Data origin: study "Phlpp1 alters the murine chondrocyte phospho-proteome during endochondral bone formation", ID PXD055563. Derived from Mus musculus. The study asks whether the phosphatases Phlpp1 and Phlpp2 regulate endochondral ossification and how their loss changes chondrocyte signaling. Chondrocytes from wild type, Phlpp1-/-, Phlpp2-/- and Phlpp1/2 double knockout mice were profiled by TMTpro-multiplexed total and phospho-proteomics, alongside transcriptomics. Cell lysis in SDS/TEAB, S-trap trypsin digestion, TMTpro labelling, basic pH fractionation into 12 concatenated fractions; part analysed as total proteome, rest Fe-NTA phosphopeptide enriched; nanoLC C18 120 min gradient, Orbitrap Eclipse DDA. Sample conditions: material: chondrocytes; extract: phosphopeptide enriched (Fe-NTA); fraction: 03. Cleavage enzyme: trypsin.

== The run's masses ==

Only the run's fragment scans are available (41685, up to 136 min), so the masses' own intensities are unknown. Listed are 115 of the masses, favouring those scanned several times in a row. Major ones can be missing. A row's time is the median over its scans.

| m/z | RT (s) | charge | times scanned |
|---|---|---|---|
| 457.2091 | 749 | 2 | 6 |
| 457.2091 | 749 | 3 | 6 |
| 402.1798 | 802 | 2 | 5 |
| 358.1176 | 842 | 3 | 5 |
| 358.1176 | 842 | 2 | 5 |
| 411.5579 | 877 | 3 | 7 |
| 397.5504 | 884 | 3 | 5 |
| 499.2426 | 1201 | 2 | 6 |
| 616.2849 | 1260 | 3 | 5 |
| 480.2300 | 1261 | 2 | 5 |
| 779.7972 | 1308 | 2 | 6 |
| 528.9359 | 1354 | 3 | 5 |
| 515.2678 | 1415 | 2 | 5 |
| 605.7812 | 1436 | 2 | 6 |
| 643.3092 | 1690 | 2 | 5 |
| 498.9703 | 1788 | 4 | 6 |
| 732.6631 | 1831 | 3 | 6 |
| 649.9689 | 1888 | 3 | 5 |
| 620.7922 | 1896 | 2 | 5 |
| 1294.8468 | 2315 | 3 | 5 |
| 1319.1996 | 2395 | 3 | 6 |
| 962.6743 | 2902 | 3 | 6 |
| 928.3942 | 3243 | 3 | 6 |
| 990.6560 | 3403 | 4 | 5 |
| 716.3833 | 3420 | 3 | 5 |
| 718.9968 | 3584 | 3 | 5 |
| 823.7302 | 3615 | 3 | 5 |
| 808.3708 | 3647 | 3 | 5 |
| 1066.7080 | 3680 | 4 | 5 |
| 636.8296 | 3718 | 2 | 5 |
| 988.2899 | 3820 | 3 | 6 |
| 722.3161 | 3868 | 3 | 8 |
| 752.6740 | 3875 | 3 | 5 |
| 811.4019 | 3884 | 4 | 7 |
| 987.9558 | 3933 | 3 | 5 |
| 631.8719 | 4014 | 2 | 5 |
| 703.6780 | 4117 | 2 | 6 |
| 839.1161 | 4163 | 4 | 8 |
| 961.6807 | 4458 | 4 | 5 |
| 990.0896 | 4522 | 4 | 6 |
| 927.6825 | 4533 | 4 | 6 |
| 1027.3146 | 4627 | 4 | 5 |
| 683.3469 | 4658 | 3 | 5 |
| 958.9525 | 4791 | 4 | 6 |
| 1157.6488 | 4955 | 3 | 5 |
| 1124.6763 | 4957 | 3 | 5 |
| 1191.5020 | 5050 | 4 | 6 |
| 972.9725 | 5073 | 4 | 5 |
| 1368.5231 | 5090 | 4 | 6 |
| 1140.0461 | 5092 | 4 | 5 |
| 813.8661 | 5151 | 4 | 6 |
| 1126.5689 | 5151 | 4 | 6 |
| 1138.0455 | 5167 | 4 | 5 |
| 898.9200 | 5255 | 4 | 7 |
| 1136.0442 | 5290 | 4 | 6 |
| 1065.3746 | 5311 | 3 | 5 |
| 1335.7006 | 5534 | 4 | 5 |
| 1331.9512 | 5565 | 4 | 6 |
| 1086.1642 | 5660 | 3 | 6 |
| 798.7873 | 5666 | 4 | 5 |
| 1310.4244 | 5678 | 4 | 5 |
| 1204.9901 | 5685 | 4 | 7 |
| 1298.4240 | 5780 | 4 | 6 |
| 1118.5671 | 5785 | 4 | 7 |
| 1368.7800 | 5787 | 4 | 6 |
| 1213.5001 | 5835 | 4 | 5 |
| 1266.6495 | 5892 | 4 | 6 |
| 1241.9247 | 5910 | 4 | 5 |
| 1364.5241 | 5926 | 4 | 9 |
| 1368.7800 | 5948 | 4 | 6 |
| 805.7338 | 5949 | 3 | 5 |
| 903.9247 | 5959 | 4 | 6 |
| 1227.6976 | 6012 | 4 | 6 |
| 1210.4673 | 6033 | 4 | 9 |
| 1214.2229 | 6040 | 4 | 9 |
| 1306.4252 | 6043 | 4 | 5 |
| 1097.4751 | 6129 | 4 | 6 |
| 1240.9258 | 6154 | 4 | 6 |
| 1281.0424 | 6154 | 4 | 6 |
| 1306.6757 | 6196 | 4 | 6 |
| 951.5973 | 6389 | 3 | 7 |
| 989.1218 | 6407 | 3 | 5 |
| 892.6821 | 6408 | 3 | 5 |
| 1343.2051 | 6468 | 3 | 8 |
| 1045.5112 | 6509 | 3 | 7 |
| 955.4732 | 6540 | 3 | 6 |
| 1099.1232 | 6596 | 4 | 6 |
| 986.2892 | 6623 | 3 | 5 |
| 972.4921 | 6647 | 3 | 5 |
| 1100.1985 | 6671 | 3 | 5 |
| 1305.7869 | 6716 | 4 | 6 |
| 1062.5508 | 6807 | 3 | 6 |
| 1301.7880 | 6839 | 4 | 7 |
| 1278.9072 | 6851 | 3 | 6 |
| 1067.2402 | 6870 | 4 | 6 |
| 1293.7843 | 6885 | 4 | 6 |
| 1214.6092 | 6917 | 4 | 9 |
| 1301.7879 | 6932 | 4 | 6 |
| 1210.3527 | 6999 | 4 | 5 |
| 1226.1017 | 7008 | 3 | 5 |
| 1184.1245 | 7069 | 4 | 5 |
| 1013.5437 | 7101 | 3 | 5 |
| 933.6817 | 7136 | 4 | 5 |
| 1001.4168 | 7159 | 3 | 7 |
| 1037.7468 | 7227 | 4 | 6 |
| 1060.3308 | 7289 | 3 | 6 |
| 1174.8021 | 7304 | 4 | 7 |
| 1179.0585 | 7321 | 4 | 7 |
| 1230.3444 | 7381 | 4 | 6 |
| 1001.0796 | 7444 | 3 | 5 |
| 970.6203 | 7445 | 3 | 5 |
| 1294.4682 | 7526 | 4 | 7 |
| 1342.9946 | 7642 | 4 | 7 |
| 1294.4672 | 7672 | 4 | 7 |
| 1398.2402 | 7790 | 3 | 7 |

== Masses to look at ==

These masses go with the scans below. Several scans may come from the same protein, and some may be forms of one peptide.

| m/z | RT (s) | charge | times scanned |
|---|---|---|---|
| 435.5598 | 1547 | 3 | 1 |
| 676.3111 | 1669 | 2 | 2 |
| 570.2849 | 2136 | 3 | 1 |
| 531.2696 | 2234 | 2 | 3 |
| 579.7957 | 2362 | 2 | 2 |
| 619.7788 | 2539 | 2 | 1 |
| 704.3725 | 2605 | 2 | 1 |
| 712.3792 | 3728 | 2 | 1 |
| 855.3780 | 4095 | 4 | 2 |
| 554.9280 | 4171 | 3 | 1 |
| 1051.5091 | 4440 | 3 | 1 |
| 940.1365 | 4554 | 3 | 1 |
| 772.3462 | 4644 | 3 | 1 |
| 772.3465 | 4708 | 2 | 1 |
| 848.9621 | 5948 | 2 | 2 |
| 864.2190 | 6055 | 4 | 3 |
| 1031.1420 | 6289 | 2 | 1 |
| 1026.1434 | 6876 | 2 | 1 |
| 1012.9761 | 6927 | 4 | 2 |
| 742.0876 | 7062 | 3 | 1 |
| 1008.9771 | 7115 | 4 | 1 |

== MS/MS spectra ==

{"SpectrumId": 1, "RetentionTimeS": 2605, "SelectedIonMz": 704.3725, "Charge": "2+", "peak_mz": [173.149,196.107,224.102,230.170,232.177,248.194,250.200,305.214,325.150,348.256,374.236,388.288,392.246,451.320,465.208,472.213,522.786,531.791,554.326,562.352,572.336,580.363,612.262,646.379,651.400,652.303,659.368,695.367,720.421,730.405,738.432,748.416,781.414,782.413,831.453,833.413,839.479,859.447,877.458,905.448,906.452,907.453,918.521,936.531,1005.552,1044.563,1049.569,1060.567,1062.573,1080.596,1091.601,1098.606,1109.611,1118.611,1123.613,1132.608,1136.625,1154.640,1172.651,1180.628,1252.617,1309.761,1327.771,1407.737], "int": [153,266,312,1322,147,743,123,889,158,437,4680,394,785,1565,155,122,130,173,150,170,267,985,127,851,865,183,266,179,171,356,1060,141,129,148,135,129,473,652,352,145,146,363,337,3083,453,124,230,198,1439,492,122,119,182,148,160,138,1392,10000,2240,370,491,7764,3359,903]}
Labelled peaks: {"whole tag": 305.214, "y1": 451.320, "b1": 472.213, "y2-18": 562.352, "b3-98": 572.336, "y2": 580.363, "y3": 651.400, "b3-18": 652.303, "b4-98": 659.368, "prec-18^2+": 695.367, "y4-18": 720.421, "b5-98": 730.405, "y4": 738.432, "y5": 839.479, "b6-98": 859.447, "y6-18": 918.521, "y6": 936.531, "prec": 1407.737}
Likeliest peptide: [TMTpro]-S[Phospho]PTSAEK[TMTpro] (prob. 99%)
Protein: Pleckstrin homology domain-containing family G member 3 (Plekhg3, Q4VAC9)

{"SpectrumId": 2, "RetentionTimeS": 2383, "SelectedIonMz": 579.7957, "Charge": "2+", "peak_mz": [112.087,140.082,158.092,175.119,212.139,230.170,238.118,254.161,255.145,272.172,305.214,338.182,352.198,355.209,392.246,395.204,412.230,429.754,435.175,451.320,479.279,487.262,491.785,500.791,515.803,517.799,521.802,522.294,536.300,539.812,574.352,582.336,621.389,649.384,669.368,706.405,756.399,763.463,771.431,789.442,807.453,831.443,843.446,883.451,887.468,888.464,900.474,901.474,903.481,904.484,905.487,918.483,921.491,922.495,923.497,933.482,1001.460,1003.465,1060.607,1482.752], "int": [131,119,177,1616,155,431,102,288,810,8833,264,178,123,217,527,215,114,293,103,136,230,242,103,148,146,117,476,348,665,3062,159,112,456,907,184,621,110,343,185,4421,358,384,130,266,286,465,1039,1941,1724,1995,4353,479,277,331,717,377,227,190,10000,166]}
Labelled peaks: {"imm(R-17)": 112.087, "y1-17": 158.092, "y1": 175.119, "y2-18": 254.161, "y2-17": 255.145, "y2": 272.172, "whole tag": 305.214, "y3-98": 355.209, "b1": 392.246, "y4-98": 412.230, "y3-18": 435.175, "b2": 479.279, "b3": 536.300, "y6-98": 582.336, "a4": 621.389, "b4": 649.384, "y7-98": 669.368, "b5": 706.405, "b6-98": 789.442}
Likeliest peptide: [TMTpro]-SSGLGT[Phospho]PR (prob. 99%)
Protein: Pleckstrin homology domain-containing family G member 3 (Plekhg3, Q4VAC9)

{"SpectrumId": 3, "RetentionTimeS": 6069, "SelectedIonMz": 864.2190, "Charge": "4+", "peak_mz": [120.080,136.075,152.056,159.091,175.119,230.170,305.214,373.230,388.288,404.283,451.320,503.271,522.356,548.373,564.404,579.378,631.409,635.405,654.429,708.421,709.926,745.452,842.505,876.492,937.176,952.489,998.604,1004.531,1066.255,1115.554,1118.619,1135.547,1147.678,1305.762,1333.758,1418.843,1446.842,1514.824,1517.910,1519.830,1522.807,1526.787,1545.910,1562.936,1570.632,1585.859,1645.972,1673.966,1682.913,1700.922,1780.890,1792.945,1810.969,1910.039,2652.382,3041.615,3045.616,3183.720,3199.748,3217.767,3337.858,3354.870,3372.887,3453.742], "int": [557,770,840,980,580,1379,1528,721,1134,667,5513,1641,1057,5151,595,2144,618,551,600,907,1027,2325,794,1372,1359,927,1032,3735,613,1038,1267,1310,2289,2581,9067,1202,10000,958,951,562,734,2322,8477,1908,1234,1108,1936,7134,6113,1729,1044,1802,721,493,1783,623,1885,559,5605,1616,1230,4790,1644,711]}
Labelled peaks: {"imm(Y)": 136.075, "imm(W)": 159.091, "whole tag": 305.214, "y5-98^2+": 373.230, "y1": 451.320, "y2": 548.373, "y5-98": 745.452, "y6-98": 842.505, "y7-98": 998.604, "b7": 1147.678, "a8": 1305.762, "b8": 1333.758, "a9": 1418.843, "b9": 1446.842, "y13-98": 1514.824, "a10": 1517.910, "b10": 1545.910, "y14-98": 1585.859, "a11": 1645.972, "b11": 1673.966, "y15-98": 1682.913, "y15": 1780.890, "y16-98": 1810.969, "y17-98": 1910.039}
Likeliest peptide: [TMTpro]-LIRPEYAWIVQPASGAVSDRPGAS[Phospho]PK[TMTpro] (prob. 70%); alternatively [TMTpro]-LIRPEYAWIVQPASGAVS[Phospho]DRPGASPK[TMTpro] (prob. 10%); alternatively [TMTpro]-LIRPEYAWIVQPAS[Phospho]GAVSDRPGASPK[TMTpro] (prob. 5%)
Protein: Nuclear pore complex protein Nup160 (Nup160, Q9Z0W3)

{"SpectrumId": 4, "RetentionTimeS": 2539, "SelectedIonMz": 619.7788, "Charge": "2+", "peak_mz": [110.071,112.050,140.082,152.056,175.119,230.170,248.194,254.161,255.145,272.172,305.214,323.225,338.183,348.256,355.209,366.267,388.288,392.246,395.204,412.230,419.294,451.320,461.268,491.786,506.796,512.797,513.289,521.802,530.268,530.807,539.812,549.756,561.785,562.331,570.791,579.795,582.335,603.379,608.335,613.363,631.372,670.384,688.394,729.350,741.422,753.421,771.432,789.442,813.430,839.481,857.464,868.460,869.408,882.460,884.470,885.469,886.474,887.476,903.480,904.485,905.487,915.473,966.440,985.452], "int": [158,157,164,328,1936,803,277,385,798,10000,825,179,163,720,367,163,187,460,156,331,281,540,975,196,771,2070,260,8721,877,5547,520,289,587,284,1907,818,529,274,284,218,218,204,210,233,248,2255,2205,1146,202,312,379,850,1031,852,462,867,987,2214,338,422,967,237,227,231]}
Compared with scan 2, this peptide measures about 79.97 Da heavier. The peaks in common include that scan's b1, y1 and y2. Moved by the same mass: scan 2's b4 to 729.350.
Labelled peaks: {"y1": 175.119, "y2-18": 254.161, "y2-17": 255.145, "y2": 272.172, "whole tag": 305.214, "y3-98": 355.209, "b1": 392.246, "y4-98": 412.230, "b2-98": 461.268, "prec-98^2+": 570.791, "y6-98": 582.335, "b4-98": 631.372, "b5-98": 688.394, "b4": 729.350, "b6-98": 869.408}
Likeliest peptide: [TMTpro]-SS[Phospho]GLGT[Phospho]PR (prob. 98%)
Protein: Pleckstrin homology domain-containing family G member 3 (Plekhg3, Q4VAC9)

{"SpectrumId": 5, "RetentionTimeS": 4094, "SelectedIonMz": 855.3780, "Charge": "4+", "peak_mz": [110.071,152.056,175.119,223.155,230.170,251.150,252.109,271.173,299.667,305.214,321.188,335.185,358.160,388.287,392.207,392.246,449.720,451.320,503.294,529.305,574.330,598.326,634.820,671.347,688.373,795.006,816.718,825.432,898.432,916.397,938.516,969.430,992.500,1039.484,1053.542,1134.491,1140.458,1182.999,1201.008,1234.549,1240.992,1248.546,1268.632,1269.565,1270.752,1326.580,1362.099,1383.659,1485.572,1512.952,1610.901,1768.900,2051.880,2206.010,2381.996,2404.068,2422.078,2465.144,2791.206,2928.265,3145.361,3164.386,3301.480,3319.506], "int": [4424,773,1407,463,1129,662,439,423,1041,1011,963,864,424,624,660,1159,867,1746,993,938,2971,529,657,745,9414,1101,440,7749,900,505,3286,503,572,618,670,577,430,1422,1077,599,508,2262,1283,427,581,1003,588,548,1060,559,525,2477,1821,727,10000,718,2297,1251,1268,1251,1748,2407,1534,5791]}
Labelled peaks: {"imm(H)": 110.071, "y1": 175.119, "LH-28 internal": 223.155, "LH internal": 251.150, "HN internal": 252.109, "y2-17": 271.173, "b3-98^2+": 299.667, "whole tag": 305.214, "b4-98^2+": 335.185, "b5-98^2+": 392.207, "b1": 392.246, "b6-98^2+": 449.720, "y4": 503.294, "b2": 529.305, "y5": 574.330, "b3-98": 598.326, "y12^2+": 634.820, "y6-17": 671.347, "y6": 688.373, "y7": 825.432, "b6-98": 898.432, "y8": 938.516, "b14-98^2+": 969.430, "y18^2+": 1039.484, "y9": 1053.542, "b18-98^2+": 1134.491, "b19^2+": 1240.992, "b20-98^2+": 1248.546, "y12": 1268.632, "y22^2+": 1269.565, "y23^2+": 1326.580, "y24^2+": 1362.099, "y13": 1383.659}
Likeliest peptide: [TMTpro]-SHS[Phospho]ANDSEEFFREDDSGADLHNATNLR (prob. 99%)
Protein: Uncharacterized protein KIAA0930 homolog (Q3UE31)

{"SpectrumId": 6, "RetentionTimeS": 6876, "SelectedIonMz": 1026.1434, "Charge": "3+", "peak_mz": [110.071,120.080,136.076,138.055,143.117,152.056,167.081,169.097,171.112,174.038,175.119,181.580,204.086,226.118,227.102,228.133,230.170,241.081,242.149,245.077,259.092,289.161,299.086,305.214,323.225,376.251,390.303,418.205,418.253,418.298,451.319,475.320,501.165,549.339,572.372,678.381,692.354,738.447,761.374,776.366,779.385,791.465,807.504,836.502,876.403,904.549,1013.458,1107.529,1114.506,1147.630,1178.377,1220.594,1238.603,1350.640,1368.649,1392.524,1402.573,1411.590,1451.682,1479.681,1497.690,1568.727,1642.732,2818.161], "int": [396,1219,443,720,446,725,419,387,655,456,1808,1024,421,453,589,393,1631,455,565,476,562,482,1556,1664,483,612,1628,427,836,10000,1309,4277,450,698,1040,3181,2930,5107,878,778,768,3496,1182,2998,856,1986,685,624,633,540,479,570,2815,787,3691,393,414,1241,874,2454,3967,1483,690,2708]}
Labelled peaks: {"imm(H)": 110.071, "imm(F)": 120.080, "y1": 175.119, "whole tag": 305.214, "a1": 390.303, "b1": 418.298, "b2": 549.339, "b3": 678.381, "y5": 692.354, "y6-98": 761.374, "b4": 791.465, "y7-98": 876.403, "b5": 904.549, "y8-98": 1013.458, "y9-98": 1114.506, "b7": 1147.630, "y14-98": 1642.732}
Likeliest peptide: [TMTpro]-LMELLNETSPSSQETHDS[Phospho]PFC[Carbamidomethyl]LR picked at isotope +1 (prob. 95%)
Protein: DEP domain-containing mTOR-interacting protein (Deptor, Q570Y9)

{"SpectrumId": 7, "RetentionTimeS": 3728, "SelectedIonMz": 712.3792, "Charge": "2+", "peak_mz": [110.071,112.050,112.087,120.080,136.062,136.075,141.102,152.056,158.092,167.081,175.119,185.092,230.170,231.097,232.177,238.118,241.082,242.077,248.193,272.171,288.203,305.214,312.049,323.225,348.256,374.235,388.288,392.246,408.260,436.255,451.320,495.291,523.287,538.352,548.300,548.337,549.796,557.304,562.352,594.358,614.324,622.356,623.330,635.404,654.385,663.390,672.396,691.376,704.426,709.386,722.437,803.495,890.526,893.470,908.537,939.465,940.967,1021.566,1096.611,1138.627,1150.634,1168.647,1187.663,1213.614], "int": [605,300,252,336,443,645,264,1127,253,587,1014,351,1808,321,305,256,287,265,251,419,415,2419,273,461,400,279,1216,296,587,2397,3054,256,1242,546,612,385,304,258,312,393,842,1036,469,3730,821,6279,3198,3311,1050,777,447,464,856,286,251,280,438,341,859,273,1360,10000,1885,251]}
Labelled peaks: {"whole tag": 305.214, "a1": 408.260, "b1": 436.255, "y1": 451.320, "a2": 495.291, "b2": 523.287, "y2": 538.352, "a3": 594.358, "b3": 622.356, "y3": 635.404, "prec-98^2+": 663.390, "b4-98": 691.376, "y4-98": 704.426, "y5-98": 803.495, "y6-98": 890.526}
Likeliest peptide: [TMTpro]-MSVS[Phospho]PSK[TMTpro] (prob. 99%)
Protein: DEP domain-containing mTOR-interacting protein (Deptor, Q570Y9)

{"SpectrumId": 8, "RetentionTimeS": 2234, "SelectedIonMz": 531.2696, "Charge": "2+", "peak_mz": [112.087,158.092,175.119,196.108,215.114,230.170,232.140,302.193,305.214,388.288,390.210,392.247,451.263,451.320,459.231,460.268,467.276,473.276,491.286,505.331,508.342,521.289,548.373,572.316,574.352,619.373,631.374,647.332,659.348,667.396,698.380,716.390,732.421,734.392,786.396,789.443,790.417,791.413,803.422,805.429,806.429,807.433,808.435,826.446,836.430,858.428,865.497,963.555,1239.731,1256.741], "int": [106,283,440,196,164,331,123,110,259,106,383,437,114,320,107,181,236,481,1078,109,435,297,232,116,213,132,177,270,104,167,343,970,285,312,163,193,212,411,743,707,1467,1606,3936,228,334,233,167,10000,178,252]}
Labelled peaks: {"imm(R-17)": 112.087, "y1-17": 158.092, "y1": 175.119, "y2-17": 215.114, "y2": 232.140, "whole tag": 305.214, "y4": 390.210, "b1": 392.247, "y5-98": 459.231, "b2": 505.331, "y6-98": 572.316, "b3-98": 574.352, "b4-98": 631.374, "b5-98": 732.421, "b6-98": 789.443}
Likeliest peptide: [TMTpro]-SLS[Phospho]GTGR (prob. 90%)
Protein: Uncharacterized protein KIAA0930 homolog (Q3UE31)

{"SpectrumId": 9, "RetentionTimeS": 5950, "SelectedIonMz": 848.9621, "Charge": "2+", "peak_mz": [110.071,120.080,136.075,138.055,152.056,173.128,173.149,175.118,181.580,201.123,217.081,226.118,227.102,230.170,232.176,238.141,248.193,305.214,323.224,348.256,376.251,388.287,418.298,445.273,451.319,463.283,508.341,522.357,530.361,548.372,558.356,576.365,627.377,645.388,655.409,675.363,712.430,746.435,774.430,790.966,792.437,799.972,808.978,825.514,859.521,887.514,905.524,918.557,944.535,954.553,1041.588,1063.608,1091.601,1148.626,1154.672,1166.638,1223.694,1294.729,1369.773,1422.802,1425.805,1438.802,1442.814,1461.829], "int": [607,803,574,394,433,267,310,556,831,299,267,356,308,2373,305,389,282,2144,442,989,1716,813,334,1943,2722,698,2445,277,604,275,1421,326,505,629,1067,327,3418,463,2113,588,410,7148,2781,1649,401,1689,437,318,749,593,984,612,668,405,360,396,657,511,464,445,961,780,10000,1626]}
Labelled peaks: {"imm(F)": 120.080, "LS-28 internal": 173.128, "LS internal": 201.123, "SE internal": 217.081, "whole tag": 305.214, "a1": 348.256, "b1": 376.251, "b2-98": 445.273, "y1": 451.319, "y2": 508.341, "b3-98": 558.356, "b4-98": 645.388, "y3": 655.409, "y4": 712.430, "b5-98": 774.430, "prec-98^2+": 799.972, "y5": 825.514, "b6-98": 887.514, "b7-98": 944.535, "y6": 954.553, "y7": 1041.588, "b8-98": 1091.601, "b9-98": 1148.626, "y8": 1154.672, "y9-98": 1223.694}
Likeliest peptide: [TMTpro]-AS[Phospho]LSEIGFGK[TMTpro] (prob. 85%); alternatively [TMTpro]-ASLS[Phospho]EIGFGK[TMTpro] (prob. 15%)
Protein: Cyclin-dependent kinase 17 (Cdk17, Q8K0D0)

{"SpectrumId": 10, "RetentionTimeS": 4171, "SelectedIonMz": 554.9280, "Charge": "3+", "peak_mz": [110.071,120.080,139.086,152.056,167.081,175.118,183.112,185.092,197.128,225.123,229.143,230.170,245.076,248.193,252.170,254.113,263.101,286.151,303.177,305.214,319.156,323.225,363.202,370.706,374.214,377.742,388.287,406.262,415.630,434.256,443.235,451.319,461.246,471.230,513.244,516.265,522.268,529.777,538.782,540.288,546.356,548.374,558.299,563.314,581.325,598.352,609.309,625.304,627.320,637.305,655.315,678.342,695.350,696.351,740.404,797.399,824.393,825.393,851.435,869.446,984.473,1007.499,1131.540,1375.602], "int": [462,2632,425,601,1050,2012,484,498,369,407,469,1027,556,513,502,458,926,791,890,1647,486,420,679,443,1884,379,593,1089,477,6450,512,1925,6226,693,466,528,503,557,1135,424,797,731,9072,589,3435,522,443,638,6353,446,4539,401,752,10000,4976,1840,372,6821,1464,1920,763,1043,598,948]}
Labelled peaks: {"imm(F)": 120.080, "PS-18 internal": 167.081, "y1": 175.118, "PS internal": 185.092, "DE internal": 245.076, "FD internal": 263.101, "y2-17": 286.151, "y2": 303.177, "whole tag": 305.214, "y7-98^2+": 370.706, "y3": 374.214, "a1": 406.262, "b1": 434.256, "y4-18": 443.235, "y4": 461.246, "prec-98^3+": 522.268, "y5-18": 540.288, "y5": 558.299, "b2-18": 563.314, "b2": 581.325, "y6-98": 627.320, "b3-18": 678.342, "b3": 696.351, "y7-98": 740.404, "a4": 797.399, "b4": 825.393, "y8-98": 869.446, "y9-98": 984.473, "b6-98": 1007.499, "y10-98": 1131.540}
Likeliest peptide: [TMTpro]-EFDELS[Phospho]PSAQR (prob. 99%)
Protein: Sarcoplasmic/endoplasmic reticulum calcium ATPase 2 (Atp2a2, O55143)

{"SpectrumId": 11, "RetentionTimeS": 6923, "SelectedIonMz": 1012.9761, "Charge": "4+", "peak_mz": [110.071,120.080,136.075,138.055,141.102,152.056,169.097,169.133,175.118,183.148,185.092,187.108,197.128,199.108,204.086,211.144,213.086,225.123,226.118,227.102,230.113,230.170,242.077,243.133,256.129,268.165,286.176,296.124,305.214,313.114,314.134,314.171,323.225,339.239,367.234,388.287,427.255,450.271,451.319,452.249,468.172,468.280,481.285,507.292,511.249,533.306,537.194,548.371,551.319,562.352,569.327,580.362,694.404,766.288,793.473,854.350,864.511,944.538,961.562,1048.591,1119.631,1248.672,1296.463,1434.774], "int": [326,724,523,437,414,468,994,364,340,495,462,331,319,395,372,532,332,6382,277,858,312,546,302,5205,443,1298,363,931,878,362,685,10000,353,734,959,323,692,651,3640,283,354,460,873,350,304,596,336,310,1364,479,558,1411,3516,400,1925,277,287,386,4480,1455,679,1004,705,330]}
Labelled peaks: {"imm(Y)": 136.075, "PA-28 internal": 141.102, "PA internal": 169.097, "IP-28 internal": 183.148, "SP internal": 185.092, "SV internal": 187.108, "PE-28 internal": 199.108, "IP internal": 211.144, "PD internal": 213.086, "b2-18": 225.123, "PE internal": 227.102, "b2": 243.133, "ASP internal": 256.129, "PLG internal": 268.165, "a3": 286.176, "PDT-18 internal": 296.124, "whole tag": 305.214, "PDT internal": 314.134, "b3": 314.171, "PLGV internal": 367.234, "b4": 427.255, "y1": 451.319, "PLGVT internal": 468.280, "y6^2+": 481.285, "PAVNE internal": 511.249, "y8-18^2+": 551.319, "y2-18": 562.352, "y2": 580.362, "b8": 793.473, "y5": 864.511, "y6-17": 944.538, "y6": 961.562, "y7": 1048.591, "y8": 1119.631, "y9": 1248.672, "y11": 1434.774}
Likeliest peptide: [Acetyl]-SIAIPLGVTT[Phospho]PDTSYSDM[Oxidation]AAGSDPESVEASPAVNEK[TMTpro] (prob. 45%); alternatively [Acetyl]-SIAIPLGVT[Phospho]TPDTSYSDM[Oxidation]AAGSDPESVEASPAVNEK[TMTpro] (prob. 20%); alternatively [Acetyl]-SIAIPLGVTTPDTS[Phospho]YSDM[Oxidation]AAGSDPESVEASPAVNEK[TMTpro] (prob. 10%); alternatively [Acetyl]-SIAIPLGVTTPDTSYS[Phospho]DM[Oxidation]AAGSDPESVEASPAVNEK[TMTpro] (prob. 5%)
Protein: Histone-lysine N-methyltransferase SETD5 (Setd5, Q5XJV7), if the peptide is right

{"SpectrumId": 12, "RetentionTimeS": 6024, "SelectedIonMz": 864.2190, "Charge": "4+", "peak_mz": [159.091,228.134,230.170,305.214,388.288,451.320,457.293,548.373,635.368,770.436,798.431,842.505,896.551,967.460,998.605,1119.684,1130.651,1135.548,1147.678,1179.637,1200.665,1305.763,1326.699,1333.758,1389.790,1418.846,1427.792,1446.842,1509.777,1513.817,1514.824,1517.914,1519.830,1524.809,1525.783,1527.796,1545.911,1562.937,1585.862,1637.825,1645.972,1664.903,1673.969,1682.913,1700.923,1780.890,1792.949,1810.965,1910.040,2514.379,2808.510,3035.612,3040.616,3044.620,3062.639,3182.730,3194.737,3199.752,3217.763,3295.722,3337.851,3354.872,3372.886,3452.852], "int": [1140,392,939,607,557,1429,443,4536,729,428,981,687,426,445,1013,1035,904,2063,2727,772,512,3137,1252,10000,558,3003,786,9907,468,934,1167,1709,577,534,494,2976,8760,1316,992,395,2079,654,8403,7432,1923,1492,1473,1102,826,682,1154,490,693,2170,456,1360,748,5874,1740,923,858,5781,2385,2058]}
Labelled peaks: {"imm(W)": 159.091, "VQ internal": 228.134, "whole tag": 305.214, "y1": 451.320, "b5^2+": 457.293, "y2": 548.373, "y6-98": 842.505, "b5-17": 896.551, "y7-98": 998.605, "a7": 1119.684, "b7-17": 1130.651, "b7": 1147.678, "b19^2+": 1179.637, "y9-98": 1200.665, "a8": 1305.763, "b8": 1333.758, "a9": 1418.846, "y12-98": 1427.792, "b9": 1446.842, "y25-18^2+": 1509.777, "y13-98": 1514.824, "a10": 1517.914, "b10": 1545.911, "y14-98": 1585.862, "a11": 1645.972, "b11": 1673.969, "y15-98": 1682.913, "y15": 1780.890, "y16-98": 1810.965, "y17-98": 1910.040, "b20": 2514.379, "b24-98": 2808.510}
Likeliest peptide: [TMTpro]-LIRPEYAWIVQPASGAVSDRPGAS[Phospho]PK[TMTpro] (prob. 99%)
Protein: Nuclear pore complex protein Nup160 (Nup160, Q9Z0W3)

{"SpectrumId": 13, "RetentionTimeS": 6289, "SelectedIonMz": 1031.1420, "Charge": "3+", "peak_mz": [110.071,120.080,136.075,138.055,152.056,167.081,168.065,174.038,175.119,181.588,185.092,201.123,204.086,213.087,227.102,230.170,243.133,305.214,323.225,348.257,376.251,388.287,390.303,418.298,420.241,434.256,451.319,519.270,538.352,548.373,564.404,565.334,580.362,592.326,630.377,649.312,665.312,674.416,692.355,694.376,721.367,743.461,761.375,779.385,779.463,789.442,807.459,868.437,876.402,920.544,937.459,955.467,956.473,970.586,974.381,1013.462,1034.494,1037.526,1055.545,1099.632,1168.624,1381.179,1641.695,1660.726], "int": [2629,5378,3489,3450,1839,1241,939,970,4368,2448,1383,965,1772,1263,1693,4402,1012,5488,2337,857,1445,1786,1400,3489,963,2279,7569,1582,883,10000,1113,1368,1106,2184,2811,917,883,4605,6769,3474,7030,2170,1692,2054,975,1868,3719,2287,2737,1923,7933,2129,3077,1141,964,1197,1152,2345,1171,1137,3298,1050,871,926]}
Labelled peaks: {"imm(H)": 110.071, "imm(F)": 120.080, "y1": 175.119, "whole tag": 305.214, "a1": 390.303, "b1": 418.298, "b2": 565.334, "b3-64": 630.377, "y5": 692.355, "b3": 694.376, "b4-64": 743.461, "y6-98": 761.375, "a4": 779.463, "b4-18": 789.442, "b4": 807.459, "y7-98": 876.402, "b5": 920.544, "b6-64": 970.586, "y7": 974.381, "y8-98": 1013.462, "b7-64": 1099.632}
Likeliest peptide: [TMTpro]-LM[Oxidation]ELLNETSPSSQETHDS[Phospho]PFC[Carbamidomethyl]LR (prob. 90%)
Protein: DEP domain-containing mTOR-interacting protein (Deptor, Q570Y9)

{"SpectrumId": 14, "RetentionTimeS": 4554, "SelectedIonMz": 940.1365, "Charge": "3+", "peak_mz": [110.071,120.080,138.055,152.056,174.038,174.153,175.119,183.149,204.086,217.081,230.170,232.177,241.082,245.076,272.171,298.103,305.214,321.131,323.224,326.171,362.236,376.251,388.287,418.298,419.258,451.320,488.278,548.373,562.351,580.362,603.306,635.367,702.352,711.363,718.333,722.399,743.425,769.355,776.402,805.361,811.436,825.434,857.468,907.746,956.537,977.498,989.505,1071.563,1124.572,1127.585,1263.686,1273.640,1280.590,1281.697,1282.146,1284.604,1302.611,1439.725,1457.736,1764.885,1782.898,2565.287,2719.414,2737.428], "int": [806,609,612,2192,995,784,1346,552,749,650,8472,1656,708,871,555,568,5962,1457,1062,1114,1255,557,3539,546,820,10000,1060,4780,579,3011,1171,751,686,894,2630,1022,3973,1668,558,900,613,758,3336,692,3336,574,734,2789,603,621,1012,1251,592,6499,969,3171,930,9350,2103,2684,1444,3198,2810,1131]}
Labelled peaks: {"whole tag": 305.214, "DPI internal": 326.171, "b1": 362.236, "b2": 419.258, "y1": 451.320, "b3-98": 488.278, "y2-18": 562.351, "y2": 580.362, "b4-98": 603.306, "SK[TMTpro]D internal": 635.367, "b5-98": 718.333, "DSSK[TMTpro] internal": 722.399, "y3": 743.425, "b9^2+": 769.355, "b6-98": 805.361, "b11-98^2+": 825.434, "y4": 857.468, "y5": 956.537, "b14-98^2+": 989.505, "y6": 1071.563, "y8-18": 1263.686, "y8": 1281.697, "b9-98": 1439.725, "b12-98": 1764.885}
Likeliest peptide: [TMTpro]-GGS[Phospho]DDSSK[TMTpro]DPIDVNYEK[TMTpro] (prob. 98%)
Protein: Poly [ADP-ribose] polymerase 1 (Parp1, P11103)

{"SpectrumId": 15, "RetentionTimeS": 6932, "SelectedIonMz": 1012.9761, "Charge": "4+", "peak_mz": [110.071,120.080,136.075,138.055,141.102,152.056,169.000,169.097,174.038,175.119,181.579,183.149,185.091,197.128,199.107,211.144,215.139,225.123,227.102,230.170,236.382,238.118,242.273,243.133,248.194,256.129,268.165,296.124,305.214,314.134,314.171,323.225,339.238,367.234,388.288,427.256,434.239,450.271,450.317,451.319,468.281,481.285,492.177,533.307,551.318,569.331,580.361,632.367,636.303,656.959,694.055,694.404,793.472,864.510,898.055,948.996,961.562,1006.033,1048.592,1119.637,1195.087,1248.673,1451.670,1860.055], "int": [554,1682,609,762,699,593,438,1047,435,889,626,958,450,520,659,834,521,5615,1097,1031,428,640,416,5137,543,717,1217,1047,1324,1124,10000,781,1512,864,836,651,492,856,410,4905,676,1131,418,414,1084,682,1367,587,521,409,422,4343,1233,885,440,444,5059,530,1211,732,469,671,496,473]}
Labelled peaks: {"imm(Y)": 136.075, "PA-28 internal": 141.102, "PA internal": 169.097, "IP-28 internal": 183.149, "SP internal": 185.091, "PE-28 internal": 199.107, "IP internal": 211.144, "a2": 215.139, "b2-18": 225.123, "PE internal": 227.102, "ASP-18 internal": 238.118, "b2": 243.133, "ASP internal": 256.129, "PLG internal": 268.165, "PDT-18 internal": 296.124, "whole tag": 305.214, "PDT internal": 314.134, "b3": 314.171, "PLGV internal": 367.234, "b4": 427.256, "y1": 451.319, "PLGVT internal": 468.281, "y6^2+": 481.285, "y8-18^2+": 551.318, "y2": 580.361, "y5": 864.510, "y6": 961.562, "y7": 1048.592, "y8": 1119.637, "y9": 1248.673}
Likeliest peptide: [Acetyl]-SIAIPLGVTT[Phospho]PDTSYSDM[Oxidation]AAGSDPESVEASPAVNEK[TMTpro] (prob. 40%); alternatively [Acetyl]-SIAIPLGVT[Phospho]TPDTSYSDM[Oxidation]AAGSDPESVEASPAVNEK[TMTpro] (prob. 15%); alternatively [Acetyl]-SIAIPLGVTTPDTS[Phospho]YSDM[Oxidation]AAGSDPESVEASPAVNEK[TMTpro] (prob. 10%); alternatively [Acetyl]-SIAIPLGVTTPDTSYS[Phospho]DM[Oxidation]AAGSDPESVEASPAVNEK[TMTpro] (prob. 5%)
Protein: Histone-lysine N-methyltransferase SETD5 (Setd5, Q5XJV7), if the peptide is right

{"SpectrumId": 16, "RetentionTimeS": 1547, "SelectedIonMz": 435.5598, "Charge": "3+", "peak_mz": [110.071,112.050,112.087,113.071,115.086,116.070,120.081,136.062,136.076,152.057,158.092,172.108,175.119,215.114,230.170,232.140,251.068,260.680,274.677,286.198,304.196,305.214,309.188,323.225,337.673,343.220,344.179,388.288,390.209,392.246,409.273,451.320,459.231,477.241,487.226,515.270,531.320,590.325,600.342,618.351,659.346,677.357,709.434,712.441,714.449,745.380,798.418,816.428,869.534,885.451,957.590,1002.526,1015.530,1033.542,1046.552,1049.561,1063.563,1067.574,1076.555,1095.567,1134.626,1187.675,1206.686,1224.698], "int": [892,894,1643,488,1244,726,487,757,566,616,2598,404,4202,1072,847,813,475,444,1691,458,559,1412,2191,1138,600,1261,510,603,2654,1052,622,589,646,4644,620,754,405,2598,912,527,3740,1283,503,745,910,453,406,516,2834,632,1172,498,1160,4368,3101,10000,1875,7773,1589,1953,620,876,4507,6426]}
Against scan 8, the neutral mass is about 243.13 Da heavier. Shared peaks include scan 8's b1, y1, y2 and y4.
Labelled peaks: {"imm(R-17)": 112.087, "y1-17": 158.092, "y1": 175.119, "y2-17": 215.114, "y2": 232.140, "b2^2+": 274.677, "whole tag": 305.214, "b3-98^2+": 309.188, "y4": 390.209, "b1": 392.246, "y5-18": 459.231, "y5": 477.241, "b2-17": 531.320, "y6": 590.325, "y7-98": 659.346}
Likeliest peptide: [TMTpro]-SRS[Phospho]LSGTGR (prob. 98%)
Protein: Uncharacterized protein KIAA0930 homolog (Q3UE31)

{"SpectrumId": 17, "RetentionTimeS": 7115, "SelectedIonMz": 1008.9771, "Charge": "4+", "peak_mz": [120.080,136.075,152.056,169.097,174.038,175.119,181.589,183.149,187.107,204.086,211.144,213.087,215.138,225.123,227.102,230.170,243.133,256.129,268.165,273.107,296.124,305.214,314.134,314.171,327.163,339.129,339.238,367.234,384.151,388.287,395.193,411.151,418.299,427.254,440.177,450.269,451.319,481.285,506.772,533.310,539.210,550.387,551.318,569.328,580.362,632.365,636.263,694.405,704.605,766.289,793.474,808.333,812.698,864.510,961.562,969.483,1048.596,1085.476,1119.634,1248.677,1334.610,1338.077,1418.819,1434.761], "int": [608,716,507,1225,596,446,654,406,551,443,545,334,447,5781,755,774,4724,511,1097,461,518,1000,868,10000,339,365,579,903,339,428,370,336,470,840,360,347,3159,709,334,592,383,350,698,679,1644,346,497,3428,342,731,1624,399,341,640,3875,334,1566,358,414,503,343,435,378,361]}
Labelled peaks: {"imm(Y)": 136.075, "PA internal": 169.097, "IP-28 internal": 183.149, "SV internal": 187.107, "IP internal": 211.144, "PD internal": 213.087, "a2": 215.138, "b2-18": 225.123, "PE internal": 227.102, "b2": 243.133, "ASP internal": 256.129, "PLG internal": 268.165, "PDT-18 internal": 296.124, "whole tag": 305.214, "PDT internal": 314.134, "b3": 314.171, "ASPA internal": 327.163, "PLGV internal": 367.234, "b4": 427.254, "y1": 451.319, "y6^2+": 481.285, "y8-18^2+": 551.318, "y2": 580.362, "b8": 793.474, "y5": 864.510, "y6": 961.562, "y7": 1048.596, "y8": 1119.634, "y9": 1248.677}
Likeliest peptide: [Acetyl]-SIAIPLGVTT[Phospho]PDTSYSDMAAGSDPESVEASPAVNEK[TMTpro] (prob. 40%); alternatively [Acetyl]-SIAIPLGVT[Phospho]TPDTSYSDMAAGSDPESVEASPAVNEK[TMTpro] (prob. 15%); alternatively [Acetyl]-SIAIPLGVTTPDTS[Phospho]YSDMAAGSDPESVEASPAVNEK[TMTpro] (prob. 10%); alternatively [Acetyl]-SIAIPLGVTTPDTSYS[Phospho]DMAAGSDPESVEASPAVNEK[TMTpro] (prob. 5%)
Protein: Histone-lysine N-methyltransferase SETD5 (Setd5, Q5XJV7), if the peptide is right

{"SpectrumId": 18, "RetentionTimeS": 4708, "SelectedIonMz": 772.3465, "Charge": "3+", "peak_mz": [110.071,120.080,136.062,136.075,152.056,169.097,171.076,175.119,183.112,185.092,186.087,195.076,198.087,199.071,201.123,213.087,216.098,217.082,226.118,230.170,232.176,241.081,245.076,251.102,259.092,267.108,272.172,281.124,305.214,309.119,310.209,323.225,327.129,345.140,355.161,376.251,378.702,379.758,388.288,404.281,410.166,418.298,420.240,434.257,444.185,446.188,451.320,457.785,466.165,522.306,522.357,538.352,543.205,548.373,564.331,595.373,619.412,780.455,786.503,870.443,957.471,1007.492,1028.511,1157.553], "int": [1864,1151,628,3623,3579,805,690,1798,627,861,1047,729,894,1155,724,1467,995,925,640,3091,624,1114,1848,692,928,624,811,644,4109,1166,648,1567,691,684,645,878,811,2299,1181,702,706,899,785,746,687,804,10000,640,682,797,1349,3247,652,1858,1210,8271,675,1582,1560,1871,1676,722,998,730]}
Labelled peaks: {"imm(Y)": 136.075, "b2-18": 213.087, "whole tag": 305.214, "b3-18": 327.129, "b3": 345.140, "b4": 446.188, "y1": 451.320, "y2": 538.352, "b5-18": 543.205, "y3": 595.373, "y5": 780.455, "y7-17": 1007.492}
Likeliest peptide: [Acetyl]-STNTDLS[Phospho]LSSYDEGQGSK[TMTpro] (prob. 35%); alternatively [Acetyl]-STNTDLSLSS[Phospho]YDEGQGSK[TMTpro] (prob. 20%); alternatively [Acetyl]-STNTDLSLS[Phospho]SYDEGQGSK[TMTpro] (prob. 20%); alternatively [Acetyl]-STNTDLSLSSY[Phospho]DEGQGSK[TMTpro] (prob. 10%)
Protein: HIG1 domain family member 1A, mitochondrial (Higd1a, Q9JLR9)

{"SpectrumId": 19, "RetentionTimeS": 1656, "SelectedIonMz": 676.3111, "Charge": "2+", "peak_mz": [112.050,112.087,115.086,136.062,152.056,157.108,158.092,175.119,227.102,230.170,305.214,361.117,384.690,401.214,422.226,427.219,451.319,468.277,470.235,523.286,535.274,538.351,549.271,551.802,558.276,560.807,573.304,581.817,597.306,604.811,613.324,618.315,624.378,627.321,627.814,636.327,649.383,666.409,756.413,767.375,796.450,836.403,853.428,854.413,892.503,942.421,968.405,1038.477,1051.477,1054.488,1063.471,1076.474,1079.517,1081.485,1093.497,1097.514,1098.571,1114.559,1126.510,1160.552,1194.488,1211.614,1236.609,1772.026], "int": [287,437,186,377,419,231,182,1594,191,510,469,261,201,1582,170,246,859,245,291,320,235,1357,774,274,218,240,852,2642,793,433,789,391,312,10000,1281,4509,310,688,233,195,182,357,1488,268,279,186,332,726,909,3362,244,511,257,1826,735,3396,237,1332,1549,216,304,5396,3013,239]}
Labelled peaks: {"imm(R-17)": 112.087, "y1-18": 157.108, "y1-17": 158.092, "y1": 175.119, "whole tag": 305.214, "y3": 401.214, "b4-98^2+": 427.219, "b1": 468.277, "y4-98": 470.235, "b2": 624.378, "prec-98^2+": 627.321, "a3": 756.413, "b3-17": 767.375, "b4-98": 853.428, "b6-98": 1079.517}
Likeliest peptide: [TMTpro]-YRC[Carbamidomethyl]S[Phospho]PER (prob. 99%)
Protein: Pleckstrin homology domain-containing family G member 3 (Plekhg3, Q4VAC9)

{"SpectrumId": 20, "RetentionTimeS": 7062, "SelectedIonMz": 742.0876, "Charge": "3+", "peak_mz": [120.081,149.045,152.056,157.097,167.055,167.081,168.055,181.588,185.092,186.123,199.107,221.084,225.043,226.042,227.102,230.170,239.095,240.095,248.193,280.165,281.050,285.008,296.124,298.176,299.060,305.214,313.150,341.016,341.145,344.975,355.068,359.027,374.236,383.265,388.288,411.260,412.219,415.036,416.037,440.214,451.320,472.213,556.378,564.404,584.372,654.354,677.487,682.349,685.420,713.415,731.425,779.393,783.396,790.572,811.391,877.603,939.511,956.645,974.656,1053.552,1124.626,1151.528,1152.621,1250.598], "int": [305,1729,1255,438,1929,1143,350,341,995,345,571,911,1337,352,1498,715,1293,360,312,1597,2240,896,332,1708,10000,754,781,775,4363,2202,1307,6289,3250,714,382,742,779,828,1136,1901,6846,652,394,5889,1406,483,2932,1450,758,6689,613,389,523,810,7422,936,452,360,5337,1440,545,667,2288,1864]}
Labelled peaks: {"PS-28 internal": 157.097, "PS-18 internal": 167.081, "PS internal": 185.092, "EP-28 internal": 199.107, "EP internal": 227.102, "PSL-18 internal": 280.165, "PSL internal": 298.176, "whole tag": 305.214, "PEN internal": 341.145, "PSLL internal": 411.260, "PENV internal": 440.214, "y1": 451.320, "b1": 472.213, "y2": 564.404, "b3-98": 584.372, "a3": 654.354, "y3": 677.487, "b3": 682.349, "b4-98": 713.415, "a4": 783.396, "y4": 790.572, "b4": 811.391, "y5": 877.603, "b6-98": 939.511, "y6-18": 956.645, "y6": 974.656, "b7-98": 1053.552, "b7": 1151.528, "b8-98": 1152.621, "b8": 1250.598}
Likeliest peptide: [TMTpro]-S[Phospho]PLEPENVPSLLLK[TMTpro] (prob. 99%)
Protein: Terminal uridylyltransferase 4 (Tut4, B2RX14)

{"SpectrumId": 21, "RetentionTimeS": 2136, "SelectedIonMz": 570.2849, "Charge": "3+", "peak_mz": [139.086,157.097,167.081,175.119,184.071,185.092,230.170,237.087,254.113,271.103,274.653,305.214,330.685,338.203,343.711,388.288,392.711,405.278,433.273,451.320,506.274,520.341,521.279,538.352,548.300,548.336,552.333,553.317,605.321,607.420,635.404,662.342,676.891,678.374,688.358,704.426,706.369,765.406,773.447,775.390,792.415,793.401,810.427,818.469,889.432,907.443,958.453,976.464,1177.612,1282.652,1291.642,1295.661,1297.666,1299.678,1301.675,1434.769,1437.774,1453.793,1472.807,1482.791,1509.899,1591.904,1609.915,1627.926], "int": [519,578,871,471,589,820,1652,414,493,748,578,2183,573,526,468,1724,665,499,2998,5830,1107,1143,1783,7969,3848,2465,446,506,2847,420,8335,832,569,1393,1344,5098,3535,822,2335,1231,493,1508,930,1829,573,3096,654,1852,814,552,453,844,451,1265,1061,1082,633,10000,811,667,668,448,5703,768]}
Labelled peaks: {"PS-28 internal": 157.097, "PS-18 internal": 167.081, "PS internal": 185.092, "whole tag": 305.214, "a1": 405.278, "b1": 433.273, "y1": 451.320, "y2-18": 520.341, "y2": 538.352, "b2": 548.300, "b3": 605.321, "y3": 635.404, "a4": 678.374, "b4-18": 688.358, "y4-98": 704.426, "b4": 706.369, "a5": 765.406, "b5-18": 775.390, "b5": 793.401, "y5-98": 818.469, "b6-18": 889.432, "b6": 907.443, "b7-98": 976.464}
Likeliest peptide: [TMTpro]-QDGTSNS[Phospho]PSK[TMTpro] (prob. 99%)
Protein: Zinc finger protein 800 (Znf800, Q0VEE6)

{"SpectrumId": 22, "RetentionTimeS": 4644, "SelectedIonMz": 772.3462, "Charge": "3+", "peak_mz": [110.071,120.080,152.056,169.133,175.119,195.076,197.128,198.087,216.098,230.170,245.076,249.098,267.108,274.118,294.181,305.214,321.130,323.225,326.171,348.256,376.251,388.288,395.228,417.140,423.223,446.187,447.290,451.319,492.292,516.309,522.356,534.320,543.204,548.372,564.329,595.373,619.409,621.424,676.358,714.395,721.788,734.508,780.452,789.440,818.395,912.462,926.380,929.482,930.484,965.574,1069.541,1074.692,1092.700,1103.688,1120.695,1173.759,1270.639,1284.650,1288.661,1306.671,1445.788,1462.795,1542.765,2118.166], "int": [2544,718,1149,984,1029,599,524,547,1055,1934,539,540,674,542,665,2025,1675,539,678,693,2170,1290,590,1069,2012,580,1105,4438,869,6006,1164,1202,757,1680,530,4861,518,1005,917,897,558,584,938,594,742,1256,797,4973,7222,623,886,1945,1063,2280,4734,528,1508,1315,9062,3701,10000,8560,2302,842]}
Labelled peaks: {"whole tag": 305.214, "b4": 446.187, "y1": 451.319, "b5-18": 543.204, "y3": 595.373, "y5": 780.452}
Likeliest peptide: [Acetyl]-STNTDLS[Phospho]LSSYDEGQGSK[TMTpro] (prob. 25%); alternatively [Acetyl]-STNTDLSLSS[Phospho]YDEGQGSK[TMTpro] (prob. 10%); alternatively [Acetyl]-STNTDLSLS[Phospho]SYDEGQGSK[TMTpro] (prob. 10%); alternatively [Acetyl]-STNTDLSLSSY[Phospho]DEGQGSK[TMTpro] (prob. 10%)
Protein: HIG1 domain family member 1A, mitochondrial (Higd1a, Q9JLR9), if the peptide is right

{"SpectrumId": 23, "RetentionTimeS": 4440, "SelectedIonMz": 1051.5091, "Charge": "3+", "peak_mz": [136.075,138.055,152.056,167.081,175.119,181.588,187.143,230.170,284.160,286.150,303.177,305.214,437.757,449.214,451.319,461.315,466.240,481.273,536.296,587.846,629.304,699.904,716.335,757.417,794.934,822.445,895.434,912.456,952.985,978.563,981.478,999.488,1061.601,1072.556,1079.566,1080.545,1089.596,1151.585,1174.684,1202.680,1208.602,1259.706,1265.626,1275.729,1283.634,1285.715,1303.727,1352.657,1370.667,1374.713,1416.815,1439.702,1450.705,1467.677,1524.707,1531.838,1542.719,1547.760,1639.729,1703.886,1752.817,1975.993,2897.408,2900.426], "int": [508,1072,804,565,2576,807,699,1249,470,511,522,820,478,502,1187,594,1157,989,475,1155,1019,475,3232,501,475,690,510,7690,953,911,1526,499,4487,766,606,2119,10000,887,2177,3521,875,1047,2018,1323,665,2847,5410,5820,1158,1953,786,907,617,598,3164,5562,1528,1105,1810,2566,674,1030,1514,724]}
Labelled peaks: {"y1": 175.119, "whole tag": 305.214, "b1": 461.315, "b7^2+": 587.846, "b11^2+": 794.934, "b7": 1174.684, "a8": 1275.729, "b8-18": 1285.715, "b8": 1303.727, "b21^2+": 1352.657}
Likeliest peptide: [TMTpro]-RLMELLNETSPSSQETHDSPFC[Carbamidomethyl]LR picked at isotope +1 (prob. 25%); alternatively [TMTpro]-RLMELLNETSPSSQ[Deamidated]ETHDSPFC[Carbamidomethyl]LR (prob. 20%)
Protein: DEP domain-containing mTOR-interacting protein (Deptor, Q570Y9), if the peptide is right

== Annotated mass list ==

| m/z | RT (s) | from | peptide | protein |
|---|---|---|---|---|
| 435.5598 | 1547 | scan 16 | [TMTpro]-SRS[Phospho]LSGTGR | Uncharacterized protein KIAA0930 homolog (Q3UE31) |
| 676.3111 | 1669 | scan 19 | [TMTpro]-YRC[Carbamidomethyl]S[Phospho]PER | Plekhg3 |
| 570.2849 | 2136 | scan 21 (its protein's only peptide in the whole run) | [TMTpro]-QDGTSNS[Phospho]PSK[TMTpro] | Znf800 (rests on one peptide) |
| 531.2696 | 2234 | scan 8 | [TMTpro]-SLS[Phospho]GTGR | Uncharacterized protein KIAA0930 homolog (Q3UE31) |
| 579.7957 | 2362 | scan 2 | [TMTpro]-SSGLGT[Phospho]PR | Plekhg3 |
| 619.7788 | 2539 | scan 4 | [TMTpro]-SS[Phospho]GLGT[Phospho]PR | Plekhg3 |
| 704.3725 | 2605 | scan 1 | [TMTpro]-S[Phospho]PTSAEK[TMTpro] | Plekhg3 |
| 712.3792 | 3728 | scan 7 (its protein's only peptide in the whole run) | [TMTpro]-MSVS[Phospho]PSK[TMTpro] | Deptor (rests on one peptide) |
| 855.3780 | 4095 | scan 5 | [TMTpro]-SHS[Phospho]ANDSEEFFREDDSGADLHNATNLR | Uncharacterized protein KIAA0930 homolog (Q3UE31) |
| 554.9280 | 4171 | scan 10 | [TMTpro]-EFDELS[Phospho]PSAQR | Atp2a2 |
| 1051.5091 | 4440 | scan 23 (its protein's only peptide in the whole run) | [TMTpro]-RLMELLNETSPSSQETHDSPFC[Carbamidomethyl]LR picked at isotope +1 (only a guess) | Deptor, if the peptide is right (rests on one peptide) |
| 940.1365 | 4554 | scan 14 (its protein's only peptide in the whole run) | [TMTpro]-GGS[Phospho]DDSSK[TMTpro]DPIDVNYEK[TMTpro] | Parp1 (rests on one peptide) |
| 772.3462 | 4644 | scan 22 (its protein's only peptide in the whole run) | [Acetyl]-STNTDLS[Phospho]LSSYDEGQGSK[TMTpro] (only a guess) | Higd1a, if the peptide is right (rests on one peptide) |
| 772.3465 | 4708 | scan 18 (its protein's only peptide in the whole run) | [Acetyl]-STNTDLS[Phospho]LSSYDEGQGSK[TMTpro] (site uncertain) | Higd1a (rests on one peptide) |
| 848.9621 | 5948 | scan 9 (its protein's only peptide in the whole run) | [TMTpro]-AS[Phospho]LSEIGFGK[TMTpro] (site uncertain) | Cdk17 (rests on one peptide) |
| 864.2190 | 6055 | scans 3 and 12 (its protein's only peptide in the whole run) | [TMTpro]-LIRPEYAWIVQPASGAVSDRPGAS[Phospho]PK[TMTpro] | Nup160 (rests on one peptide) |
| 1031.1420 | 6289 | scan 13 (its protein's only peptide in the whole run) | [TMTpro]-LM[Oxidation]ELLNETSPSSQETHDS[Phospho]PFC[Carbamidomethyl]LR | Deptor (rests on one peptide) |
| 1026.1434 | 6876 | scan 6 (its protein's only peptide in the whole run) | [TMTpro]-LMELLNETSPSSQETHDS[Phospho]PFC[Carbamidomethyl]LR picked at isotope +1 | Deptor (rests on one peptide) |
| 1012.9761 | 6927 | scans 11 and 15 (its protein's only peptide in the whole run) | [Acetyl]-SIAIPLGVTT[Phospho]PDTSYSDM[Oxidation]AAGSDPESVEASPAVNEK[TMTpro] (only a guess) | Setd5, if the peptide is right (rests on one peptide) |
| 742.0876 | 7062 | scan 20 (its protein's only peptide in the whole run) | [TMTpro]-S[Phospho]PLEPENVPSLLLK[TMTpro] | Tut4 (rests on one peptide) |
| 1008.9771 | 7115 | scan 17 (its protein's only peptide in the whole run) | [Acetyl]-SIAIPLGVTT[Phospho]PDTSYSDMAAGSDPESVEASPAVNEK[TMTpro] (only a guess) | Setd5, if the peptide is right (rests on one peptide) |

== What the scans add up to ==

- Scans 1, 2, 4 and 19: 3 peptides of Pleckstrin homology domain-containing family G member 3 (Plekhg3, Q4VAC9). These scans cover residues 420-426, 606-612 and 745-752 of its 1341 residues.
- Scans 5, 8 and 16: 3 peptides of Uncharacterized protein KIAA0930 homolog (Q3UE31). These scans cover residues 322-357 of its 404 residues.
- Scans 6, 7 and 13: 2 peptides of DEP domain-containing mTOR-interacting protein (Deptor, Q570Y9). These scans cover residues 227-249 and 262-268 of its 409 residues. Scan 23 may belong here too.